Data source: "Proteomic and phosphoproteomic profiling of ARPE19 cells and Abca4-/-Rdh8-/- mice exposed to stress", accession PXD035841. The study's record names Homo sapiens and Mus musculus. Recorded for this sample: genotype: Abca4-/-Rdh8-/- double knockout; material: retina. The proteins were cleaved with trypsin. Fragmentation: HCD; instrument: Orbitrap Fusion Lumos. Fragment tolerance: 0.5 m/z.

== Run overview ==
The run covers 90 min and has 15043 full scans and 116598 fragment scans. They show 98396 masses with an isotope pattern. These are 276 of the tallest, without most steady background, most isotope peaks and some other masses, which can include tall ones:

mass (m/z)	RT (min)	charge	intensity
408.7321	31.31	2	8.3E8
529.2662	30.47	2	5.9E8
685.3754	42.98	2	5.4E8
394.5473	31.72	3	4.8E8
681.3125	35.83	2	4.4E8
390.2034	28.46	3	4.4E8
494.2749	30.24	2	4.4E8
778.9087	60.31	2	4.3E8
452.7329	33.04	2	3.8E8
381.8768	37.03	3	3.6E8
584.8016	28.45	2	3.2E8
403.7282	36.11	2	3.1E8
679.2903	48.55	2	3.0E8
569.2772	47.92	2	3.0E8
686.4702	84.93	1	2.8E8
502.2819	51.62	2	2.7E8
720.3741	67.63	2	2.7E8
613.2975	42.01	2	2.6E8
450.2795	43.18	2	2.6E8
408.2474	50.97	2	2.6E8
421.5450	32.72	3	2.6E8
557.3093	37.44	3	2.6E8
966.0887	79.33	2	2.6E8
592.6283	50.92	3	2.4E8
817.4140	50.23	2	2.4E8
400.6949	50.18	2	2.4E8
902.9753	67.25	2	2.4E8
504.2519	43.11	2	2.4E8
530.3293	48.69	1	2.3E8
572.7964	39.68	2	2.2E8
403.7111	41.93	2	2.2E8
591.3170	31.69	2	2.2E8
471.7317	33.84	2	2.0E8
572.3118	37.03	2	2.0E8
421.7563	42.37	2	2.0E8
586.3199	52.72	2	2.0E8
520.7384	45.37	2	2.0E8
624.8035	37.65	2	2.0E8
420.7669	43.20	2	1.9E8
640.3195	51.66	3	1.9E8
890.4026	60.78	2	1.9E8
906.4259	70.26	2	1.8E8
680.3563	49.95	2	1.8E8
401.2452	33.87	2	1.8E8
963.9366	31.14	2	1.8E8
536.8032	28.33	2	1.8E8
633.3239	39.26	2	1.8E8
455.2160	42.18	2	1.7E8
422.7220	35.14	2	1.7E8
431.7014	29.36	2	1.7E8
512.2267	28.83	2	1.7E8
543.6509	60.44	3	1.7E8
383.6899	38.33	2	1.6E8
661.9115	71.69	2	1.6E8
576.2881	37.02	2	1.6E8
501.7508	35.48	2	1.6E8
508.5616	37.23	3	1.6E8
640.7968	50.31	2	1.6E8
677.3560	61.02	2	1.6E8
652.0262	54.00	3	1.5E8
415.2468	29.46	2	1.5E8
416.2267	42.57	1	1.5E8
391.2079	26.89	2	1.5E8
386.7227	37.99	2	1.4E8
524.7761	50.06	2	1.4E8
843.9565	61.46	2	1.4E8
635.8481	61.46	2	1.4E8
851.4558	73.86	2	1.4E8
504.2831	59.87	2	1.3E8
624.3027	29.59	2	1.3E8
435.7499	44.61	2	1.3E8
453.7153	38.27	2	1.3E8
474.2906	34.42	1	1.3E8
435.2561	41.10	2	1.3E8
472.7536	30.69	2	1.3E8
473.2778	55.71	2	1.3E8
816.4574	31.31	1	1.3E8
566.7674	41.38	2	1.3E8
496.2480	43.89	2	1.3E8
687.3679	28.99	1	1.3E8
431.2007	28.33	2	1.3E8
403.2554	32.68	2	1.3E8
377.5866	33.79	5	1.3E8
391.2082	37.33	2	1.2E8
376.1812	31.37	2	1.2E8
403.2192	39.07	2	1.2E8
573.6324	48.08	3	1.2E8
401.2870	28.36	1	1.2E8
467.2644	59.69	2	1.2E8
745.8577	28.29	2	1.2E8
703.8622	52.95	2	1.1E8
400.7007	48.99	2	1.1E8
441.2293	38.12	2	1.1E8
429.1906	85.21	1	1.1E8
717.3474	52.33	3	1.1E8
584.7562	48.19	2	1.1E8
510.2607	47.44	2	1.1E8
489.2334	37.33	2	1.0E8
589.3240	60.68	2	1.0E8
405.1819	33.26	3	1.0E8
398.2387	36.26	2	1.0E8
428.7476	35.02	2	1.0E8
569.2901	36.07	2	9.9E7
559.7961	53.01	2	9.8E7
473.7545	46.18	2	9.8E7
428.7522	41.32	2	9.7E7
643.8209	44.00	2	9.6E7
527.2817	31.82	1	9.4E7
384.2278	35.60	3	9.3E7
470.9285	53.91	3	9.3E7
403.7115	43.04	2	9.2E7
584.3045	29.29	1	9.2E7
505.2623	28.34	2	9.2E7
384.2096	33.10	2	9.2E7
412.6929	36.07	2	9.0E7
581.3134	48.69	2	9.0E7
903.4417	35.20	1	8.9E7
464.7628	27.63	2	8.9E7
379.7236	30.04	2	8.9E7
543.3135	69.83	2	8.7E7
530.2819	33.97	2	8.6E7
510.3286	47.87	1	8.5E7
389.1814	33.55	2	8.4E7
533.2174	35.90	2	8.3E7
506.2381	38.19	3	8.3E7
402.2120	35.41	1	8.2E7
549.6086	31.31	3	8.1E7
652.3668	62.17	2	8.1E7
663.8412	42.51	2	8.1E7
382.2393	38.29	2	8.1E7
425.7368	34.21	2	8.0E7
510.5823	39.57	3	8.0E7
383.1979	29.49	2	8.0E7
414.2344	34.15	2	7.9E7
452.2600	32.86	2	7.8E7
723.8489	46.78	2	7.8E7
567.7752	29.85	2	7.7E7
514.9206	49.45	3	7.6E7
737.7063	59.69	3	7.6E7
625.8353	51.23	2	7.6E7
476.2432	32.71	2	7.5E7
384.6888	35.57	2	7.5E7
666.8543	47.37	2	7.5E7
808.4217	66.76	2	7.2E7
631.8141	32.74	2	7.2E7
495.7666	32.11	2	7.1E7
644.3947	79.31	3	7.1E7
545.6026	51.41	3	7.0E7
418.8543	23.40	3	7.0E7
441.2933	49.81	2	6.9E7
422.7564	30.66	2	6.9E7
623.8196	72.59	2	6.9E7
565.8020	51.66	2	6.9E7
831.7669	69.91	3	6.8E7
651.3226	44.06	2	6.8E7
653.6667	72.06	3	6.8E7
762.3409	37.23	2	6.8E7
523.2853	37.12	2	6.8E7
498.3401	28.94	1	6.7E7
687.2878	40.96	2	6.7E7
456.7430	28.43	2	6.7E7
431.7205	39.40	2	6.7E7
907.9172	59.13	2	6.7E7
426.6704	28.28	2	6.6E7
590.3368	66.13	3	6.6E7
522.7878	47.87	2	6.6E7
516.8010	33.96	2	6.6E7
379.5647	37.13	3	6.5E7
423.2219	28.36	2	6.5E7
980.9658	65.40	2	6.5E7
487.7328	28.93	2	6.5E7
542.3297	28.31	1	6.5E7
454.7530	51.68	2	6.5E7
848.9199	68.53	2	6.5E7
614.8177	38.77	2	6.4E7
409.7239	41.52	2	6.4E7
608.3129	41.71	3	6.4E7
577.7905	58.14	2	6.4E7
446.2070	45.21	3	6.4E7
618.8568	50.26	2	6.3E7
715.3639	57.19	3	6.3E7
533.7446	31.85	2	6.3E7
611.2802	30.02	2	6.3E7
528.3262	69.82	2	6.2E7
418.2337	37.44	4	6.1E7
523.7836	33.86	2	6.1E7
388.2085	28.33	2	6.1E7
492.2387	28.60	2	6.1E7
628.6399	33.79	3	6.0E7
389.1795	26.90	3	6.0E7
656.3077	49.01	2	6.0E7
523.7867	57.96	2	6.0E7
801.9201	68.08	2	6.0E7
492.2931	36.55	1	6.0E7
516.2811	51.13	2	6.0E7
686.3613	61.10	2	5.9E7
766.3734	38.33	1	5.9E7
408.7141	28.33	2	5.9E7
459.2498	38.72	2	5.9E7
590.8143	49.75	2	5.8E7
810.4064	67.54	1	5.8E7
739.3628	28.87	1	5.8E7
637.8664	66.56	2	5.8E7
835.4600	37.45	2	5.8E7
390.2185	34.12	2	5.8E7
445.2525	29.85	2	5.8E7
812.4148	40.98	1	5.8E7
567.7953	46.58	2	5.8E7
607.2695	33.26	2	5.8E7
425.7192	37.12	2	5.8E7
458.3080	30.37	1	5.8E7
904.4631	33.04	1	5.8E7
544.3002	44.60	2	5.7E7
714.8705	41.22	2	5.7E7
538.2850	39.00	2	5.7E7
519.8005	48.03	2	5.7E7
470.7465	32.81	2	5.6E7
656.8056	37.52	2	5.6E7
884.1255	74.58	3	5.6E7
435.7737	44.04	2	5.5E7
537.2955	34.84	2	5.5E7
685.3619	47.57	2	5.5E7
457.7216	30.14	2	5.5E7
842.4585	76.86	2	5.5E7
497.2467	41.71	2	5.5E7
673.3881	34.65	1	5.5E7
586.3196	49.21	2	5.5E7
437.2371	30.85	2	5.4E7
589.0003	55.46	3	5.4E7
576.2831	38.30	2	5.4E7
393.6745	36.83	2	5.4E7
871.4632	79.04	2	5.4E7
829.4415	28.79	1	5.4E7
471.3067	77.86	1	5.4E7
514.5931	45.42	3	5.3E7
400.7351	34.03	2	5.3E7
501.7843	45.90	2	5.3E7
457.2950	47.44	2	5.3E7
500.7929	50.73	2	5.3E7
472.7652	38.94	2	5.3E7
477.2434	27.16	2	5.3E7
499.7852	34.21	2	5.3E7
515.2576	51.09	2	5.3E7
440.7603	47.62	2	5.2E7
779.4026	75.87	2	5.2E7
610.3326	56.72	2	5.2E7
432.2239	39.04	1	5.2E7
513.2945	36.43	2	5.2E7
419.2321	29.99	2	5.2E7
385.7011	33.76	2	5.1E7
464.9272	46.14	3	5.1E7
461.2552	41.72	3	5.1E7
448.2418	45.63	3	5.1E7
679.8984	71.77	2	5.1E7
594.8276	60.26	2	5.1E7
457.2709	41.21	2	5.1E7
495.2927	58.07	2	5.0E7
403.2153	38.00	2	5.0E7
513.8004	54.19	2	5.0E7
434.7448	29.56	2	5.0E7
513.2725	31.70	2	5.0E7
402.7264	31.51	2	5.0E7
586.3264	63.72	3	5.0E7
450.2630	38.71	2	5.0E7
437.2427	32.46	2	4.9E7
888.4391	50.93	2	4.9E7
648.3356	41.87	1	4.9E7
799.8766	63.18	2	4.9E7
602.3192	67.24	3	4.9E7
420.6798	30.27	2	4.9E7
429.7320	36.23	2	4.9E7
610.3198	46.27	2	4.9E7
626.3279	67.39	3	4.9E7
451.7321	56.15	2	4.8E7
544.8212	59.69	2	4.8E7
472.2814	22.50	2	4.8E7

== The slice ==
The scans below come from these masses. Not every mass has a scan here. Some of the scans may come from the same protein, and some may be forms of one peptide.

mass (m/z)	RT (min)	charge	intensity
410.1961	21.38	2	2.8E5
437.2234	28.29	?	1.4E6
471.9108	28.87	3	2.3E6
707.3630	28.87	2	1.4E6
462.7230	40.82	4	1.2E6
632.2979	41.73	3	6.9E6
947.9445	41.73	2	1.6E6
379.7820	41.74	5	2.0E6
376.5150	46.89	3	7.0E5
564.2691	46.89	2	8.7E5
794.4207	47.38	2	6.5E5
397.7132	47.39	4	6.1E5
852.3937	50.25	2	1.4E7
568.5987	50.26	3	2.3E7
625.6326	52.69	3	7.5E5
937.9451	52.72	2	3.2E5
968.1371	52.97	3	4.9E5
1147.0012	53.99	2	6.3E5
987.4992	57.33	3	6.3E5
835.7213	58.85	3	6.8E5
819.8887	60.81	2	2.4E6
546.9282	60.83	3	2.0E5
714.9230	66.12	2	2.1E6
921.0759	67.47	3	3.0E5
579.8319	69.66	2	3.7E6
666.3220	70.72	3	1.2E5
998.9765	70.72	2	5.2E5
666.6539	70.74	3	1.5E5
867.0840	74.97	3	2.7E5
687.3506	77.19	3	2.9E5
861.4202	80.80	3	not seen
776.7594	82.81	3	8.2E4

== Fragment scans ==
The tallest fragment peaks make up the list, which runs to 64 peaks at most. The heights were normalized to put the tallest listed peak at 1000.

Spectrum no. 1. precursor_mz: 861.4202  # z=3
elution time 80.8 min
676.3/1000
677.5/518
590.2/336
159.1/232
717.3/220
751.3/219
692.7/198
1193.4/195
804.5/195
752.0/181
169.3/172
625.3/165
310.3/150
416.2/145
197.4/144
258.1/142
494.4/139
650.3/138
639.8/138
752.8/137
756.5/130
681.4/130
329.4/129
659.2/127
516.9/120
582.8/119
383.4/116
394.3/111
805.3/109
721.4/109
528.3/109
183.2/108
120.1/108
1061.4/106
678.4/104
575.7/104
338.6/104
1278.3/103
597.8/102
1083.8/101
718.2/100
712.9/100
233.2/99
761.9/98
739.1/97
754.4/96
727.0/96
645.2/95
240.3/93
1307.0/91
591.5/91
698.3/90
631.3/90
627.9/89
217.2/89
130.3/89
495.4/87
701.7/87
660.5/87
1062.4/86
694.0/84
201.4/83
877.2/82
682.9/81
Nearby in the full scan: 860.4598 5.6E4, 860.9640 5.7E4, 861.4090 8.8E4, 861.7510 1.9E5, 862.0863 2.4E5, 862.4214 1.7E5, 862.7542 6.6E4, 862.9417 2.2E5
Best match: EKEFFDVWPVLMGEAQPYSGPR
Certainty: 90%
Source protein: Rod cGMP-specific 3',5'-cyclic phosphodiesterase subunit beta (Pde6b, P23440)
Interpreted peaks: 676.3 y6 | 677.5 y6 isotope | 590.2 b9 2+ | 159.1 immonium W | 751.3 y14 2+ | 804.5 y7 | 416.2 y4 | 258.1 b2 | 681.4 b5 | 329.4 y3 | 805.3 y7 isotope | 120.1 immonium F | 1061.4 y10 | 761.9 b12 2+ | 1062.4 y10 isotope

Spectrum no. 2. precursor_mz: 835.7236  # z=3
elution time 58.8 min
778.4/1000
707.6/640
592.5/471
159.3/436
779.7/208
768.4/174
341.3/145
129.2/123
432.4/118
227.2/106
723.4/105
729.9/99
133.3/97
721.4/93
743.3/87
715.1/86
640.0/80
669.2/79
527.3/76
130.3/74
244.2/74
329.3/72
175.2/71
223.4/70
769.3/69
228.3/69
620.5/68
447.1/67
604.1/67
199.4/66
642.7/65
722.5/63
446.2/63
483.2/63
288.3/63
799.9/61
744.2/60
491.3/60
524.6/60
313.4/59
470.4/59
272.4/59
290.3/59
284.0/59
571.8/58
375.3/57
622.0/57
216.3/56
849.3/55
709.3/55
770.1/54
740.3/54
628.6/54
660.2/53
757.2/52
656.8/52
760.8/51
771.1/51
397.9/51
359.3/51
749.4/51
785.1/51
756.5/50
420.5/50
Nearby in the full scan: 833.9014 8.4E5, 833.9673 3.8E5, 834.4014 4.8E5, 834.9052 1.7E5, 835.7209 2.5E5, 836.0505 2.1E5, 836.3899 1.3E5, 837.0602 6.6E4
Best match: KLSPENVAGAC(cam)EDGWLADC(cam)GSLR
Certainty: 99%
Source protein: Rod cGMP-specific 3',5'-cyclic phosphodiesterase subunit beta (Pde6b, P23440)
Interpreted peaks: 778.4 y7 | 707.6 y6 | 592.5 y5 | 159.3 immonium W | 768.4 b7 | 432.4 y4 | 715.1 b14 2+ | 329.3 b3 | 175.2 y1 | 769.3 b7 isotope | 288.3 y2 | 375.3 y3

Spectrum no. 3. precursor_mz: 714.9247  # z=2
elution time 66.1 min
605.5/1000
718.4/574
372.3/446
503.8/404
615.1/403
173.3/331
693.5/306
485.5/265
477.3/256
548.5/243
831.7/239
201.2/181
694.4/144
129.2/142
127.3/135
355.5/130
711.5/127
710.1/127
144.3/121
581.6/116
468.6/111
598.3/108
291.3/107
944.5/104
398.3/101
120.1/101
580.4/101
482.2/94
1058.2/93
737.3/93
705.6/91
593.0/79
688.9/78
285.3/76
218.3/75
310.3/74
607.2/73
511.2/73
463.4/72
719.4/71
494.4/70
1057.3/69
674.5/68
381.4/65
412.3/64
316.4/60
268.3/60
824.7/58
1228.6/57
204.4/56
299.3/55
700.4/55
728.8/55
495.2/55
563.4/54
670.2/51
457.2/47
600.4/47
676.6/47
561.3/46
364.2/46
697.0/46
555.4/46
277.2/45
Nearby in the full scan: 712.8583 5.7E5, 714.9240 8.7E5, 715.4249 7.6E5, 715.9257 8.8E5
Best match: none found

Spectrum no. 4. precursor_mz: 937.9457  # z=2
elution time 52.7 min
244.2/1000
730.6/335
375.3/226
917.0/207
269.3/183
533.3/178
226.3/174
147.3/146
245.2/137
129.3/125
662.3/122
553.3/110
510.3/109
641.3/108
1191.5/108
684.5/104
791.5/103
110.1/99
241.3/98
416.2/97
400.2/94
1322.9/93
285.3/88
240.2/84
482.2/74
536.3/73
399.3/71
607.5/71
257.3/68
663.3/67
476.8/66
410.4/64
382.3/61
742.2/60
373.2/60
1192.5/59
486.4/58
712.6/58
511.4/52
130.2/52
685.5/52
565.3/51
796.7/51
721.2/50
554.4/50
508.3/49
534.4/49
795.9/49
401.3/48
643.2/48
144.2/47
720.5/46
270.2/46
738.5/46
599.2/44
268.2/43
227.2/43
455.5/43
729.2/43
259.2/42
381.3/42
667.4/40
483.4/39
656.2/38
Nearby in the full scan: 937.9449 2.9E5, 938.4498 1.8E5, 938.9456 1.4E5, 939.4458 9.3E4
Best match: K(carb)LMHMADTIEEGTMPK
Certainty: 85%
Source protein: Guanine nucleotide-binding protein G(t) subunit alpha-1 (Gnat1, P20612)
Interpreted peaks: 244.2 y2 | 730.6 y13 2+ | 375.3 y3 | 533.3 y5 | 226.3 y2-H2O | 147.3 y1 | 129.3 y1-H2O | 662.3 y6 | 553.3 b4 | 1191.5 y11 | 684.5 b5 | 791.5 y7 | 110.1 immonium H | 416.2 b3 | 1322.9 y12 | 285.3 b2 | 536.3 b4-NH3 | 399.3 b3-NH3 | 257.3 a2 | 663.3 y6 isotope | 1192.5 y11 isotope | 685.5 b5 isotope | 554.4 b4 isotope | 534.4 y5 isotope | 795.9 y14 2+ | 144.2 a1 | 738.5 b6-NH3 | 268.2 b2-NH3 | 667.4 b5-NH3

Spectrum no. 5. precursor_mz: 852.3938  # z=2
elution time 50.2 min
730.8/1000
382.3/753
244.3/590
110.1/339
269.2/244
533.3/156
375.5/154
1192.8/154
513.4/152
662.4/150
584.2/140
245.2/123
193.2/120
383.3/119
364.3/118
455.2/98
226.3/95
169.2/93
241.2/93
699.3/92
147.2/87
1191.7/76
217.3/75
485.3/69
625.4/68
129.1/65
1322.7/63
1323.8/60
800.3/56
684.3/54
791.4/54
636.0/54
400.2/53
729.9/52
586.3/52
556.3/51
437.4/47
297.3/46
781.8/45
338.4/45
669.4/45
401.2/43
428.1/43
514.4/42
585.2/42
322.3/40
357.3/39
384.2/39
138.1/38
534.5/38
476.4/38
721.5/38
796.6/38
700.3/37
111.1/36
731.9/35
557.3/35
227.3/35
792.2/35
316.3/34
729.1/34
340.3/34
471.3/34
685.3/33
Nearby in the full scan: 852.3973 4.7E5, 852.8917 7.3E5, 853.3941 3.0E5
Relative to scan 4, the neutral mass is about 171.10 Da lighter. Shared peaks include that scan's y1, y2, y3, y5, y6, y7, y11 and y12. Moved by the same mass: that scan's b4 to 382.3 (b3 here), b5 to 513.4 (b4 here).
Best match: LMHMADTIEEGTMPK
Certainty: 99%
Source protein: Guanine nucleotide-binding protein G(t) subunit alpha-1 (Gnat1, P20612)
Interpreted peaks: 730.8 y13 2+ or b13 2+ | 382.3 b3 | 244.3 y2 | 110.1 immonium H | 533.3 y5 | 375.5 y3 | 513.4 b4 | 662.4 y6 | 584.2 b5 | 383.3 b3 isotope | 364.3 b3-H2O | 226.3 y2-H2O | 699.3 b6 | 147.2 y1 | 1191.7 y11 | 217.3 a2 | 485.3 a4 | 129.1 y1-H2O | 1322.7 y12 | 1323.8 y12 isotope | 800.3 b7 | 791.4 y7 | 556.3 a5 | 514.4 b4 isotope | 585.2 b5 isotope | 357.3 y3-H2O | 476.4 y4 | 700.3 b6 isotope | 792.2 y7 isotope

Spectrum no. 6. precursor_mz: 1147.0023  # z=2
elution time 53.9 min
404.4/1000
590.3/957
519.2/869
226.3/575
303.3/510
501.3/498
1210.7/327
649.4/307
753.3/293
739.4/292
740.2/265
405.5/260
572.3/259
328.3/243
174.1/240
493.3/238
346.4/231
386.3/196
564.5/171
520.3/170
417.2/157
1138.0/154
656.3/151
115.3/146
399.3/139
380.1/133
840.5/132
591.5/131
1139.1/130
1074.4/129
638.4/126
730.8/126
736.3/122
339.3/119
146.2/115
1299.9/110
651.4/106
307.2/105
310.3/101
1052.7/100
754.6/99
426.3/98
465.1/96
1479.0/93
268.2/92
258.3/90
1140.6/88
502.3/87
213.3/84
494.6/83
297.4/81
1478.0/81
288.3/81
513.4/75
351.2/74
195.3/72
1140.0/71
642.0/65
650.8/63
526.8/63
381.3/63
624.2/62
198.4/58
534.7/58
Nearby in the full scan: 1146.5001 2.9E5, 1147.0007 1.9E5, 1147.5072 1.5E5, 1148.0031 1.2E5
Best match: (carb)-METDAPQPGLASPDSPHDPC(cam)K
Certainty: 85%
Source protein: RNA-binding protein Musashi homolog 1 (Msi1, Q61474)
Interpreted peaks: 404.4 y3 | 519.2 y4 | 501.3 y4-H2O | 1210.7 y11 | 753.3 y6 | 739.4 y14 2+ | 386.3 y3-H2O | 1138.0 precursor-H2O 2+ | 656.3 y5 | 840.5 y7 | 638.4 y5-H2O | 736.3 y6-NH3 | 307.2 y2 | 1052.7 y9 | 1479.0 y14 isotope | 1478.0 y14

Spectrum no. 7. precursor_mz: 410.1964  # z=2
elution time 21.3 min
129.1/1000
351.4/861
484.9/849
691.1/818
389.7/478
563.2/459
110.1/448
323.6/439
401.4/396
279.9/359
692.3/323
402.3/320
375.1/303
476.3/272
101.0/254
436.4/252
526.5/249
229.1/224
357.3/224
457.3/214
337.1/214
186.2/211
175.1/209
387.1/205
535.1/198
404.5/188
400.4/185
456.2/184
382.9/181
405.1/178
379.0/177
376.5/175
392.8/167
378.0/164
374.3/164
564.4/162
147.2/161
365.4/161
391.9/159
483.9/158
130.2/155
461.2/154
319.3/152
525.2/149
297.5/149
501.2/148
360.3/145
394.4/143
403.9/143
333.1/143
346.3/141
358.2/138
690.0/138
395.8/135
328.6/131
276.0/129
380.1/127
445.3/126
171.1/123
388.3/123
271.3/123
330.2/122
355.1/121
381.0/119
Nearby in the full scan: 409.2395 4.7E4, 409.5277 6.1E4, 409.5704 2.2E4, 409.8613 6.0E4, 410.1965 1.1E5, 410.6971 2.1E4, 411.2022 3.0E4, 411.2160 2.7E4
Best match: GAGASAEEK
Certainty: 99%
Source protein: Guanine nucleotide-binding protein G(t) subunit alpha-1 (Gnat1, P20612)
Interpreted peaks: 129.1 b2 | 691.1 y7 | 563.2 y5 | 401.4 precursor-H2O 2+ | 692.3 y7 isotope | 476.3 y4 | 101.0 a2 | 186.2 b3 | 405.1 y3 | 147.2 y1

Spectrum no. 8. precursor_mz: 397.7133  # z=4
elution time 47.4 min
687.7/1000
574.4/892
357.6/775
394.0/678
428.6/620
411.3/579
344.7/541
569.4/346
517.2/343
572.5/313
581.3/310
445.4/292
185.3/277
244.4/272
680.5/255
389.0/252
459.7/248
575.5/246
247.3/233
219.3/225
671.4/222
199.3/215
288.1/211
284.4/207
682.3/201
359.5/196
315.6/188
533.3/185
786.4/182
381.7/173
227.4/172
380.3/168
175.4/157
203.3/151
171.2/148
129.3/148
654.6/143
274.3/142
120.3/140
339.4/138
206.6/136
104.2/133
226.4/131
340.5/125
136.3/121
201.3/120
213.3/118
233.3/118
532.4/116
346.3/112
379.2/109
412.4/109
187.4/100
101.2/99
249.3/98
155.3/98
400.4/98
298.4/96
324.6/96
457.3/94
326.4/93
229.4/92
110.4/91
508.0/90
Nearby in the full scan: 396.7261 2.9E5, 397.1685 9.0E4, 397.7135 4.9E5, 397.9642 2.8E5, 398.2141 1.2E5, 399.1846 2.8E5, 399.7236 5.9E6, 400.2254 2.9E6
Best match: KDIAQDMVLYHVR
Certainty: 99%
Source protein: Rod cGMP-specific 3',5'-cyclic phosphodiesterase subunit beta (Pde6b, P23440)
Interpreted peaks: 687.7 y5 | 574.4 y4 | 357.6 b3 | 394.0 y6 2+ | 428.6 b4 | 411.3 y3 | 344.7 y5 2+ | 517.2 y8 2+ | 244.4 b2 | 459.7 y7 2+ | 575.5 y4 isotope | 175.4 y1 | 274.3 y2 | 104.2 immonium M | 226.4 b2-H2O | 136.3 immonium Y | 412.4 y3 isotope | 110.4 immonium H | 508.0 b9 2+ or y8-H2O 2+

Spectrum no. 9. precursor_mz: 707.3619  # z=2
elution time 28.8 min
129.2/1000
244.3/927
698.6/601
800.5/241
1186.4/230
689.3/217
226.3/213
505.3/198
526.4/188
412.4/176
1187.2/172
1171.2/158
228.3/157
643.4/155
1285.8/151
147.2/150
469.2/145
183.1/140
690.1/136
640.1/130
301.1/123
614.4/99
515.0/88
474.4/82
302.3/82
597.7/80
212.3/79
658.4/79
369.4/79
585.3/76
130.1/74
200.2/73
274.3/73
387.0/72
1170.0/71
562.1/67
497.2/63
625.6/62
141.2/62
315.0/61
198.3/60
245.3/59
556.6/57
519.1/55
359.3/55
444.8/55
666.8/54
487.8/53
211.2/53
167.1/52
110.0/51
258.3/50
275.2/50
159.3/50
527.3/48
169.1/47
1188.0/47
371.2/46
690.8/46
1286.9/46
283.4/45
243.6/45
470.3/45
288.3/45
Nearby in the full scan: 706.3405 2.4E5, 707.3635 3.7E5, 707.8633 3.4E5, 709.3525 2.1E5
Best match: KVGTEVC(cam)NGGPAPK
Certainty: 99%
Source protein: Rod cGMP-specific 3',5'-cyclic phosphodiesterase subunit beta (Pde6b, P23440)
Interpreted peaks: 129.2 y1-H2O | 244.3 y2 | 698.6 precursor-H2O 2+ | 800.5 y8 | 1186.4 y12 | 226.3 y2-H2O | 526.4 y6 | 412.4 y4 | 1187.2 y12 isotope | 228.3 b2 | 643.4 y13 2+ | 1285.8 y13 | 147.2 y1 | 469.2 y5 | 614.4 b6 | 515.0 y10 2+ | 369.4 b4-NH3 | 200.2 a2 | 211.2 b2-NH3 | 527.3 y6 isotope | 1286.9 y13 isotope | 470.3 y5 isotope

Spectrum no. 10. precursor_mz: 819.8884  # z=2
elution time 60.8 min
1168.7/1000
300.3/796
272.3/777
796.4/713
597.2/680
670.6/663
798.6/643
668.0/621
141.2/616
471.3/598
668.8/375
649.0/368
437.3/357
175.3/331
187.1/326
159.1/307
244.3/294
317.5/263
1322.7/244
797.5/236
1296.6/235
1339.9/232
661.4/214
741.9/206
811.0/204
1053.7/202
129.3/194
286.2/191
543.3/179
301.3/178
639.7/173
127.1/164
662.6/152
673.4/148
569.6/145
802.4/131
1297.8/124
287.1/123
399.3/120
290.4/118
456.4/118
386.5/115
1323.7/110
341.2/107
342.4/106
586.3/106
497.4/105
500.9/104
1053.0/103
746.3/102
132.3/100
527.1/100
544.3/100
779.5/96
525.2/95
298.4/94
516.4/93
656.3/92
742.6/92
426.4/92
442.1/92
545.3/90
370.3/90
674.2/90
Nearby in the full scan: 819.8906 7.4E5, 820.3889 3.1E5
Best match: LWK(carb)DSGIQAC(cam)FDR
Certainty: 85%
Runners-up: (carb)-LWKDSGIQAC(cam)FDR [5%]
Source protein: Guanine nucleotide-binding protein G(t) subunit alpha-1 (Gnat1, P20612)
Interpreted peaks, assuming the first: 1168.7 y10 | 300.3 b2 | 272.3 a2 | 796.4 y6 | 597.2 y4 | 670.6 y11 2+ | 471.3 b3 | 437.3 y3 | 175.3 y1 | 159.1 immonium W | 1322.7 y11-NH3 | 797.5 y6 isotope | 1339.9 y11 | 811.0 precursor-H2O 2+ | 1053.7 y9 | 673.4 b5 | 569.6 b4-NH3 | 290.4 y2 | 1323.7 y11-NH3 isotope | 586.3 b4 | 779.5 y6-NH3 | 656.3 b5-NH3

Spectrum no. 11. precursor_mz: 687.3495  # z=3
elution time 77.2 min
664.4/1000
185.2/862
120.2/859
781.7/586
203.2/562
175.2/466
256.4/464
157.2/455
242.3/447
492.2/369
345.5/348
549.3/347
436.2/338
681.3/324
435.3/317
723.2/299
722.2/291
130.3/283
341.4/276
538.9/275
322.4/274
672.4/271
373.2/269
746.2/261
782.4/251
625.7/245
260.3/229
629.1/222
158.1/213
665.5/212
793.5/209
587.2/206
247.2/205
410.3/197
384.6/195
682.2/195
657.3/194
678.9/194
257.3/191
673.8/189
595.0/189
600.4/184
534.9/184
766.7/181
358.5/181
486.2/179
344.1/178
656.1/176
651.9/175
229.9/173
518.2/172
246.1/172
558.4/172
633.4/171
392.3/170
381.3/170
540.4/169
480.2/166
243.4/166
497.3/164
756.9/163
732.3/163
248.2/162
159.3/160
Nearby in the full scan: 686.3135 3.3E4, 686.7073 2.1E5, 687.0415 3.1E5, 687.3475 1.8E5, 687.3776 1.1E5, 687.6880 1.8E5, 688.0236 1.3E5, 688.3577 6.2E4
Best match: TTGIIETQFSFK(carb)DLNFR
Certainty: 85%
Source protein: Guanine nucleotide-binding protein G(t) subunit alpha-1 (Gnat1, P20612) (or a close relative)
Interpreted peaks: 664.4 y5 | 185.2 b2-H2O | 120.2 immonium F | 203.2 b2 | 175.2 y1 | 157.2 y1-H2O | 549.3 y4 | 436.2 y3 | 373.2 b4 | 260.3 b3 | 665.5 y5 isotope

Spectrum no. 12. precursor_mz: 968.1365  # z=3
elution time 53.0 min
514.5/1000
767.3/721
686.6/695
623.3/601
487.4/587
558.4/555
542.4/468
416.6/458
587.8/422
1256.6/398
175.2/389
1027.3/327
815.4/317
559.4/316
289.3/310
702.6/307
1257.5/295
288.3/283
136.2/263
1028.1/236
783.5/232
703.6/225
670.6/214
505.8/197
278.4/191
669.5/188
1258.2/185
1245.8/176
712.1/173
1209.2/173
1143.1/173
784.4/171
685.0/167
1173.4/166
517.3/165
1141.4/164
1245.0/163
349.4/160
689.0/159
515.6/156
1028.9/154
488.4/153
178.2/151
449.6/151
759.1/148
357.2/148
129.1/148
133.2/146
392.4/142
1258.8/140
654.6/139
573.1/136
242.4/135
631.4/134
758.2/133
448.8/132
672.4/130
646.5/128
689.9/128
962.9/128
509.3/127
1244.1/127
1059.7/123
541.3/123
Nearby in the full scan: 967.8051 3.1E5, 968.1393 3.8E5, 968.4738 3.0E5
Best match: unassigned

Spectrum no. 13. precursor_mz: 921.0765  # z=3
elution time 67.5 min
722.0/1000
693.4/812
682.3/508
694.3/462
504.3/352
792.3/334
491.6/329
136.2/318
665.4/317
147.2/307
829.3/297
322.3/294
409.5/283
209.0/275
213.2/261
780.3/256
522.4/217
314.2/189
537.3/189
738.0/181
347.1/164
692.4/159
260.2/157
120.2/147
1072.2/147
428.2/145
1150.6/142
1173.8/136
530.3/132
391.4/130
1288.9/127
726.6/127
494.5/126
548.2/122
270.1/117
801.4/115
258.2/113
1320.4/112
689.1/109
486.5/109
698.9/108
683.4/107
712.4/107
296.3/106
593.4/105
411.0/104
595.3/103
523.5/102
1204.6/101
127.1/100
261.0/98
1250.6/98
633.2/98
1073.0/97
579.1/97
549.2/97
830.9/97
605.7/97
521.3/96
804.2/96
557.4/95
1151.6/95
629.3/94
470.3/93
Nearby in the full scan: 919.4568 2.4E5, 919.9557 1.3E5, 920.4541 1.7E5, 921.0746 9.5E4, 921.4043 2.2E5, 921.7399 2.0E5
Best match: AHLSIC(cam)FPDYDGPN(deam)TYEDAGNYIK
Certainty: 90%
Source protein: Guanine nucleotide-binding protein G(t) subunit alpha-1 (Gnat1, P20612)
Interpreted peaks: 722.0 y13 2+ | 693.4 y12 2+ | 682.3 b6 | 504.3 b5-H2O | 136.2 immonium Y | 665.4 y6 | 147.2 y1 | 829.3 b7 | 322.3 b3 | 209.0 b2 | 780.3 y7 | 522.4 b5 | 537.3 y4 | 260.2 y2 | 120.2 immonium F | 801.4 a7 | 689.1 b12 2+ | 683.4 b6 isotope | 523.5 b5 isotope | 1204.6 b10 | 521.3 b9 2+

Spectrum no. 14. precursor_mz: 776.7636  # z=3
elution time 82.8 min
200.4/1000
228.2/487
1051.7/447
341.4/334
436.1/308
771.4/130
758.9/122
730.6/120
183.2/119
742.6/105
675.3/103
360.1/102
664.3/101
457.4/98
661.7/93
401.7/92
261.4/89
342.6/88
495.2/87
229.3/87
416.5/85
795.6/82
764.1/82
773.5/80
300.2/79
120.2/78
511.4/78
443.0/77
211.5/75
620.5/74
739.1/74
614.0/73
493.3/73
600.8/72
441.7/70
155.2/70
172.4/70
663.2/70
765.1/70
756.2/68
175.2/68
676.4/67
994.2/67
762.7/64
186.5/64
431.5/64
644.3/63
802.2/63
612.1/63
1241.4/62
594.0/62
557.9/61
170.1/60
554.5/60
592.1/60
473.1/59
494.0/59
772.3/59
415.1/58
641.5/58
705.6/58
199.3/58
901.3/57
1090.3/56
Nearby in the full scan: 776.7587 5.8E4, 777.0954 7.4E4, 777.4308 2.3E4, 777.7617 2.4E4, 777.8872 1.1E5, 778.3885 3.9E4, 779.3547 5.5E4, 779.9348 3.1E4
Best match: NILSTPIMN(deam)GKDVVAVIMAVNK
Certainty: 30%
Source protein: Rod cGMP-specific 3',5'-cyclic phosphodiesterase subunit beta (Pde6b, P23440), if the peptide is right
Interpreted peaks: 200.4 a2 | 228.2 b2 | 341.4 b3 | 436.1 b8 2+ | 742.6 b14 2+ | 675.3 y6 | 360.1 y3 | 261.4 y2 | 795.6 y15 2+ | 511.4 b5-H2O | 431.5 y4 | 644.3 y12 2+

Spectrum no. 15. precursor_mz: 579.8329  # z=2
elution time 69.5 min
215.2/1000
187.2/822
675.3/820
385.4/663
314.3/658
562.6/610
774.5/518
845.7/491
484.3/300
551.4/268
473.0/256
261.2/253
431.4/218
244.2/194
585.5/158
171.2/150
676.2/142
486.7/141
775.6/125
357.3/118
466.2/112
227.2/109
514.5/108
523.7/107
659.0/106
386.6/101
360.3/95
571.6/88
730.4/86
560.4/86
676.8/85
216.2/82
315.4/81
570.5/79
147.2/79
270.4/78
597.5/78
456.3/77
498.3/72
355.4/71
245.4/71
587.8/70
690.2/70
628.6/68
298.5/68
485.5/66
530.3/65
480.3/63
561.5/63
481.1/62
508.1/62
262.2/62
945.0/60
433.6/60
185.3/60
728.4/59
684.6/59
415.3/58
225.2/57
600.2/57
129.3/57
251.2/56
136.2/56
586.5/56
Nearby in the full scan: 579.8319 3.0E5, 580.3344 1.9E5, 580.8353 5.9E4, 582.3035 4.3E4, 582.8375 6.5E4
Best match: DVVAVIMAVNK
Certainty: 99%
Source protein: Rod cGMP-specific 3',5'-cyclic phosphodiesterase subunit beta (Pde6b, P23440)
Interpreted peaks: 215.2 b2 | 187.2 a2 | 675.3 y6 | 385.4 b4 | 314.3 b3 | 562.6 y5 | 774.5 y7 | 845.7 y8 | 484.3 b5 | 473.0 y9 2+ | 261.2 y2 | 431.4 y4 | 244.2 y2-NH3 | 676.2 y6 isotope | 775.6 y7 isotope | 357.3 a4 | 360.3 y3 | 147.2 y1 | 597.5 b6 | 485.5 b5 isotope | 728.4 b7 | 129.3 y1-H2O

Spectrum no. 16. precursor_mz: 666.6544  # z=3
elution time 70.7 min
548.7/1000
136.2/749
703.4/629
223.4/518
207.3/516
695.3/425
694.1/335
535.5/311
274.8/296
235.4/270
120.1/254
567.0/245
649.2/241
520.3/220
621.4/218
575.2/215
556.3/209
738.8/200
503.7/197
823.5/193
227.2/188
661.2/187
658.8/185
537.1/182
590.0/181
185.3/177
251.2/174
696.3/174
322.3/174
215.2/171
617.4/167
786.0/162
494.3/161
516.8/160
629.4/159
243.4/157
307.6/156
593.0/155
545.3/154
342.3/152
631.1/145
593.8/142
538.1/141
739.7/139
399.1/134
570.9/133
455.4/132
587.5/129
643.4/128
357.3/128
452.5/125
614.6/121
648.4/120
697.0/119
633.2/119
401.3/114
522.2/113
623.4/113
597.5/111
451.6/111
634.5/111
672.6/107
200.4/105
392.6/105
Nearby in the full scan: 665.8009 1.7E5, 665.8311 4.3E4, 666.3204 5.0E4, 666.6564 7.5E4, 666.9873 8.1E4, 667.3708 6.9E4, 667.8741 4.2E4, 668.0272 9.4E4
Best match: SYTGLAPGYTYQFPEFR picked at isotope +1
Certainty: 85%
Source protein: RNA-binding protein Musashi homolog 1 (Msi1, Q61474)
Interpreted peaks: 548.7 y4 | 136.2 immonium Y | 223.4 a2 | 695.3 y5 | 694.1 y11-H2O 2+ | 535.5 y8-H2O 2+ | 120.1 immonium F | 823.5 y6 or y14 2+ | 251.2 b2 | 696.3 y5 isotope | 322.3 y2 | 522.2 b5

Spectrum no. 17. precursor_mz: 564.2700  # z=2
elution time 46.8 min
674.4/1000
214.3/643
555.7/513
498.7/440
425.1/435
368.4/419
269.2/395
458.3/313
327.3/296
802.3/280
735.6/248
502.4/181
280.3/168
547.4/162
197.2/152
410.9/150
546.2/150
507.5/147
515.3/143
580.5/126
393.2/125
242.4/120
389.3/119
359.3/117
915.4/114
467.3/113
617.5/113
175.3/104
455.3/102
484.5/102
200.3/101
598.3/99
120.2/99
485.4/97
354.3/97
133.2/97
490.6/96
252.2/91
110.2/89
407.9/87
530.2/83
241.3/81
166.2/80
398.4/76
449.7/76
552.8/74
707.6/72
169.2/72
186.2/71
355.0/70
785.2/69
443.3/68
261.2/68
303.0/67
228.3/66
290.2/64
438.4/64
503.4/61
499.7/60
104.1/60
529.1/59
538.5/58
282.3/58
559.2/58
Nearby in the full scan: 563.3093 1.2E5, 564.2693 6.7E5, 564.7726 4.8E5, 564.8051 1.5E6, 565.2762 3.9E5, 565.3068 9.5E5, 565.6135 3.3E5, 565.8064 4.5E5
Best match: MHESLHLFN
Certainty: 99%
Source protein: Guanine nucleotide-binding protein G(t) subunit alpha-1 (Gnat1, P20612) (or a close relative)
Interpreted peaks: 555.7 precursor-H2O 2+ | 498.7 y8 2+ or b8 2+ | 425.1 b7 2+ | 368.4 b6 2+ | 269.2 b2 | 735.6 b6 | 280.3 y2 | 580.5 b5-H2O | 393.2 y3 | 467.3 b4-H2O | 598.3 b5 | 120.2 immonium F | 133.2 y1 | 110.2 immonium H | 530.2 y4 | 241.3 a2 | 398.4 b3

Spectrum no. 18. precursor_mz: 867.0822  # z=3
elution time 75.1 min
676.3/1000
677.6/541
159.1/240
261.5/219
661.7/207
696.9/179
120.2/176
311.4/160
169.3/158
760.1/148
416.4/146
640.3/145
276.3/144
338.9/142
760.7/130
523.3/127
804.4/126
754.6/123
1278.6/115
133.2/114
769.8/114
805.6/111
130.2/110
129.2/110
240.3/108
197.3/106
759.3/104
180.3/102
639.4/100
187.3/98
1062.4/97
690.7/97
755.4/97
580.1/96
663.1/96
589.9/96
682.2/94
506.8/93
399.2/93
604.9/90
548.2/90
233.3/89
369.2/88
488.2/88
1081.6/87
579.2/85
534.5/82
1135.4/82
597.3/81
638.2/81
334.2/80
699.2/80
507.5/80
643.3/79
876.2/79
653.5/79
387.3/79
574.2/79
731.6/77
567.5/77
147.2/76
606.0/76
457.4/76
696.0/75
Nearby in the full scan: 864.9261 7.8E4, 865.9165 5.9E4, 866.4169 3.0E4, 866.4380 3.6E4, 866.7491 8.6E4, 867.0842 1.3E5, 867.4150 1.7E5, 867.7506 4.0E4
Compared with scan 1, the neutral mass is about 16.99 Da heavier. The peaks in common include scan 1's b9 2+, y4 and y6. Moved by the same mass, divided by the ion's charge: that scan's y14 2+ to 760.1.
Best match: EKEFFDVWPVLM(ox)GEAQ(deam)PYSGPR
Certainty: 55%
Runners-up: EKEFFDVWPVLM(ox)GEAQPYSGPR picked at isotope +1 [40%]
Source protein: Rod cGMP-specific 3',5'-cyclic phosphodiesterase subunit beta (Pde6b, P23440)
Interpreted peaks, assuming the first: 676.3 y6 | 159.1 immonium W | 120.2 immonium F | 760.1 y14 2+ | 416.4 y4 | 338.9 y6 2+ | 769.8 b12 2+ | 240.3 b2-H2O | 639.4 b10 2+ | 1062.4 y10 | 589.9 b9 2+ | 399.2 b6 2+ or y4-NH3 | 369.2 b3-H2O | 1081.6 b8 | 579.2 y5 | 534.5 b4 | 387.3 b3 | 696.0 b11 2+

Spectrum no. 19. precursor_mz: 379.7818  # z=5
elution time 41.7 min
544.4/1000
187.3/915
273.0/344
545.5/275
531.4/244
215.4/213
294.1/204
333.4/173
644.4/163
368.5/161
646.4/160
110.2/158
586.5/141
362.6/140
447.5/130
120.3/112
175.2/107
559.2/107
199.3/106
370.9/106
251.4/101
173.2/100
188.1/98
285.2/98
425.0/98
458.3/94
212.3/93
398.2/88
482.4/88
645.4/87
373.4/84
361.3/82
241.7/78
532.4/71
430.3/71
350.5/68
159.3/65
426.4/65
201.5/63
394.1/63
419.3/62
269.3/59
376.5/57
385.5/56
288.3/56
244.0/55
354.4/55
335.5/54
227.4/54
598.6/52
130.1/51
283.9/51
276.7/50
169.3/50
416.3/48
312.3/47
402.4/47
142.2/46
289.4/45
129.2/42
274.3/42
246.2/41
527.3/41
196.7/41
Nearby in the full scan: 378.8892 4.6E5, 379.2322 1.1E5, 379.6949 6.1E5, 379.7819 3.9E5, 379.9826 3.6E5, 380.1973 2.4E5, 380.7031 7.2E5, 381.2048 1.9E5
Relative to scan 17, this peptide measures about 767.35 Da heavier. Shared peaks include that scan's b3, b6 2+ and b7 2+.
Best match: MHESLHLFNSIC(cam)NHR
Certainty: 99%
Source protein: Guanine nucleotide-binding protein G(t) subunit alpha-1 (Gnat1, P20612)
Interpreted peaks: 294.1 y2-H2O or y4 2+ | 368.5 b6 2+ | 646.4 b11-H2O 2+ | 110.2 immonium H | 175.2 y1 | 425.0 b7 2+ | 398.2 b3 | 312.3 y2

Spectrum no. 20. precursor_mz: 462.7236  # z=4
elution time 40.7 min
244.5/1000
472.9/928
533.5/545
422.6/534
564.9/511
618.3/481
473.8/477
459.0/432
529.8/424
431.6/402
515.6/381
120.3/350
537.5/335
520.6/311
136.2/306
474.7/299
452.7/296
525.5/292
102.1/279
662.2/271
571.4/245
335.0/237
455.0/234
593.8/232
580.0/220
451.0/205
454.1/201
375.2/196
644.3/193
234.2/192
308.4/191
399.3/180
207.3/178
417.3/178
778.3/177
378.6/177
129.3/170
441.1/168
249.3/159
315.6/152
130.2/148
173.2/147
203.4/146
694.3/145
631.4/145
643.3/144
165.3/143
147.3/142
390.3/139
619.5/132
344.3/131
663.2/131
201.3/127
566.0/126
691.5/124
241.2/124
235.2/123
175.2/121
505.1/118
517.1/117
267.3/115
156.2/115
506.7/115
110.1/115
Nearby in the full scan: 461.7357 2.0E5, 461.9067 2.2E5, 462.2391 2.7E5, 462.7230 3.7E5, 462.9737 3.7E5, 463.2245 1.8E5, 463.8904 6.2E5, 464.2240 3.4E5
Relative to scan 4, this peptide measures about 27.01 Da lighter. Shared peaks include scan 4's y1, y2, y3 and y5.
Best match: KLM(ox)HMADTIEEGTMPK
Certainty: 50%
Runners-up: KLMHM(ox)ADTIEEGTMPK [45%]
Source protein: Guanine nucleotide-binding protein G(t) subunit alpha-1 (Gnat1, P20612)
Interpreted peaks, assuming the first: 244.5 y2 | 472.9 b8 2+ | 533.5 y5 | 422.6 b7 2+ | 529.8 b9 2+ | 520.6 b9-H2O 2+ | 662.2 y12 2+ | 375.2 y3 | 129.3 y1-H2O | 147.3 y1 | 110.1 immonium H

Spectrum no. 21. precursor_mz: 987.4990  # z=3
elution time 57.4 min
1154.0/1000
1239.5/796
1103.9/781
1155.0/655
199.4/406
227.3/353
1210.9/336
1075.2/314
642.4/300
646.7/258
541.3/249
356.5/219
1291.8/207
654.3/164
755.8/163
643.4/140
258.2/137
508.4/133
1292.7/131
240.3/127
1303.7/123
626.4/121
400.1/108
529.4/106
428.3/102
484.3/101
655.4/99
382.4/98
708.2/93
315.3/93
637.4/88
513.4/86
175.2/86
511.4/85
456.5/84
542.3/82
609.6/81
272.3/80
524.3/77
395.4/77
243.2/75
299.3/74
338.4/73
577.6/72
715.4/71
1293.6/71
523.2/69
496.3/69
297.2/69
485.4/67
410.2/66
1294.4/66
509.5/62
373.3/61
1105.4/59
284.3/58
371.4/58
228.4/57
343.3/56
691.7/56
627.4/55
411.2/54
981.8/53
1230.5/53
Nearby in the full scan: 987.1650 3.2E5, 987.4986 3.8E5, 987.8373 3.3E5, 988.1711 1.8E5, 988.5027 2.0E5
Best match: not identified

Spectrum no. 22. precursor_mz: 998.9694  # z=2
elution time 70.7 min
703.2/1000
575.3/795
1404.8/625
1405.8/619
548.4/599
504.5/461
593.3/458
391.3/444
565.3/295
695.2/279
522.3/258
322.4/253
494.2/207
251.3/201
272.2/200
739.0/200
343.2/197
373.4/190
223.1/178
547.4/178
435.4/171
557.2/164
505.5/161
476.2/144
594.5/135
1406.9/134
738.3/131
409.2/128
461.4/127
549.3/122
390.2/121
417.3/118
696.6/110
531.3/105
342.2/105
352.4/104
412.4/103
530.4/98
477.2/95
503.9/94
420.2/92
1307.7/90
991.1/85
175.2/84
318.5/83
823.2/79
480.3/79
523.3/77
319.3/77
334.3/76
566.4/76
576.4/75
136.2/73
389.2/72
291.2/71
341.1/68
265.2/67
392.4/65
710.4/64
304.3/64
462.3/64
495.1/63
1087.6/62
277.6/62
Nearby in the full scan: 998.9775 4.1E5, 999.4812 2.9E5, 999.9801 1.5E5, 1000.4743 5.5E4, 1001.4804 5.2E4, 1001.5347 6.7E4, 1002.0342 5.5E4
Best match: SYTGLAPGYTYQFPEFR
Certainty: 90%
Source protein: RNA-binding protein Musashi homolog 1 (Msi1, Q61474)
Interpreted peaks: 703.2 y11 2+ | 575.3 b6-H2O | 1404.8 y11 | 1405.8 y11 isotope | 548.4 y4 | 504.5 b5-H2O | 593.3 b6 | 391.3 b4-H2O | 565.3 a6 | 695.2 y5 | 522.3 b5 | 322.4 y2 | 494.2 a5 | 251.3 b2 | 223.1 a2 | 505.5 b5-H2O isotope | 594.5 b6 isotope | 738.3 y12 2+ | 409.2 b4 | 549.3 y4 isotope | 531.3 y4-NH3 | 352.4 b3 | 530.4 y4-H2O | 1307.7 y10 | 175.2 y1 | 523.3 b5 isotope | 334.3 b3-H2O | 576.4 b6-H2O isotope | 136.2 immonium Y | 392.4 b4-H2O isotope | 304.3 y2-H2O | 1087.6 y8

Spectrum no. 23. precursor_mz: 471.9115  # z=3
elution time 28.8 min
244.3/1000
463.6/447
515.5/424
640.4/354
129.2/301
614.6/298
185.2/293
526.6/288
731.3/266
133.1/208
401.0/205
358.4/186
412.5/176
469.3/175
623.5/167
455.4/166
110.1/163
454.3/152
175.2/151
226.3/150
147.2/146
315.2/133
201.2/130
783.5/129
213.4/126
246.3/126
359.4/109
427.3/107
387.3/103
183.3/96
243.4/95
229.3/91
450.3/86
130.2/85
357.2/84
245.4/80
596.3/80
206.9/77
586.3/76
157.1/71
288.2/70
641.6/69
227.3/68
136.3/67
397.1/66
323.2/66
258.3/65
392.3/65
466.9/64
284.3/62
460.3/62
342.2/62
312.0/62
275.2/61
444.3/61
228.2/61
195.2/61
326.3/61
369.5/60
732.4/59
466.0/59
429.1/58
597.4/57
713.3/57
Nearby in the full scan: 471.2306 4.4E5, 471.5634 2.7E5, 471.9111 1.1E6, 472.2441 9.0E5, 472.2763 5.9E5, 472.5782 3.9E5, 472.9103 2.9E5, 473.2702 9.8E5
Same neutral mass as scan 9, in a different charge state and at about the same time. Shared peaks include scan 9's b6, y1, y2, y4, y5 and y6.
Best match: KVGTEVC(cam)NGGPAPK
Certainty: 99%
Source protein: Rod cGMP-specific 3',5'-cyclic phosphodiesterase subunit beta (Pde6b, P23440)
Interpreted peaks: 244.3 y2 | 640.4 y7 | 129.2 y1-H2O | 614.6 b6 | 526.6 y6 | 401.0 y8 2+ | 358.4 a4 | 412.5 y4 | 469.3 y5 | 226.3 y2-H2O | 147.2 y1 | 315.2 y3 | 450.3 y9 2+ | 206.9 y4 2+ | 641.6 y7 isotope | 258.3 b5 2+

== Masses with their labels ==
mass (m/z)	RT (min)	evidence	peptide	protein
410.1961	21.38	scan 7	GAGASAEEK	Gnat1
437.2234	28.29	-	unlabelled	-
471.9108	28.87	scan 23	KVGTEVC(cam)NGGPAPK	Pde6b
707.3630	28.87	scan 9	KVGTEVC(cam)NGGPAPK	Pde6b
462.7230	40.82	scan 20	KLM(ox)HMADTIEEGTMPK (site uncertain)	Gnat1
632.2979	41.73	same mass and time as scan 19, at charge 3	MHESLHLFNSIC(cam)NHR	Gnat1
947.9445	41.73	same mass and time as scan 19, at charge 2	MHESLHLFNSIC(cam)NHR	Gnat1
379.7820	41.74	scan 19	MHESLHLFNSIC(cam)NHR	Gnat1
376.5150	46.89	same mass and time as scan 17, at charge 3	MHESLHLFN	Gnat1 (or a close relative)
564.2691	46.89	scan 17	MHESLHLFN	Gnat1 (or a close relative)
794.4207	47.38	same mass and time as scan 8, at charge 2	KDIAQDMVLYHVR	Pde6b
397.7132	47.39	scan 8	KDIAQDMVLYHVR	Pde6b
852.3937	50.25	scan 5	LMHMADTIEEGTMPK	Gnat1
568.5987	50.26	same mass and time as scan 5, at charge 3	LMHMADTIEEGTMPK	Gnat1
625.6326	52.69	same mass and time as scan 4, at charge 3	K(carb)LMHMADTIEEGTMPK	Gnat1
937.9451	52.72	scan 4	K(carb)LMHMADTIEEGTMPK	Gnat1
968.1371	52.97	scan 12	unlabelled	-
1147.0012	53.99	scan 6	(carb)-METDAPQPGLASPDSPHDPC(cam)K	Msi1
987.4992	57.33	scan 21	unlabelled	-
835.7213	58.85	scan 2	KLSPENVAGAC(cam)EDGWLADC(cam)GSLR	Pde6b
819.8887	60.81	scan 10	LWK(carb)DSGIQAC(cam)FDR (site uncertain)	Gnat1
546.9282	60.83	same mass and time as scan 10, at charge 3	LWK(carb)DSGIQAC(cam)FDR (site uncertain)	Gnat1
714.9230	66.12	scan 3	unlabelled	-
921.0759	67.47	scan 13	AHLSIC(cam)FPDYDGPN(deam)TYEDAGNYIK	Gnat1
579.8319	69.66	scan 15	DVVAVIMAVNK	Pde6b
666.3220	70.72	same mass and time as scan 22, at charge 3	SYTGLAPGYTYQFPEFR	Msi1
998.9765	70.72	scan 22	SYTGLAPGYTYQFPEFR	Msi1
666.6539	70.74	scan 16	SYTGLAPGYTYQFPEFR picked at isotope +1	Msi1
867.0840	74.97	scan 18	EKEFFDVWPVLM(ox)GEAQ(deam)PYSGPR (uncertain)	Pde6b
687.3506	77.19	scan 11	TTGIIETQFSFK(carb)DLNFR	Gnat1 (or a close relative)
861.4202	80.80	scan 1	EKEFFDVWPVLMGEAQPYSGPR	Pde6b
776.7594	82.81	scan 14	NILSTPIMN(deam)GKDVVAVIMAVNK (only a guess)	Pde6b, if the peptide is right

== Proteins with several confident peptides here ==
- Scans 1, 2, 8, 9, 15, 18 and 23: 5 peptides of Rod cGMP-specific 3',5'-cyclic phosphodiesterase subunit beta (Pde6b, P23440). These scans cover residues 26-48, 185-195, 283-304, 445-457 and 836-849 of its 856 residues. Scan 14 may belong here too.
- Scans 4, 5, 7, 10, 11, 13, 17, 19 and 20: 8 peptides of Guanine nucleotide-binding protein G(t) subunit alpha-1 (Gnat1, P20612). These scans cover residues 2-10, 102-117, 126-138, 177-193, 239-253 and 277-300 of its 350 residues. 2 of the peptides could also come from a close relative.
- Scans 6, 16 and 22: 2 peptides of RNA-binding protein Musashi homolog 1 (Msi1, Q61474). These scans cover residues 1-21 and 231-247 of its 362 residues.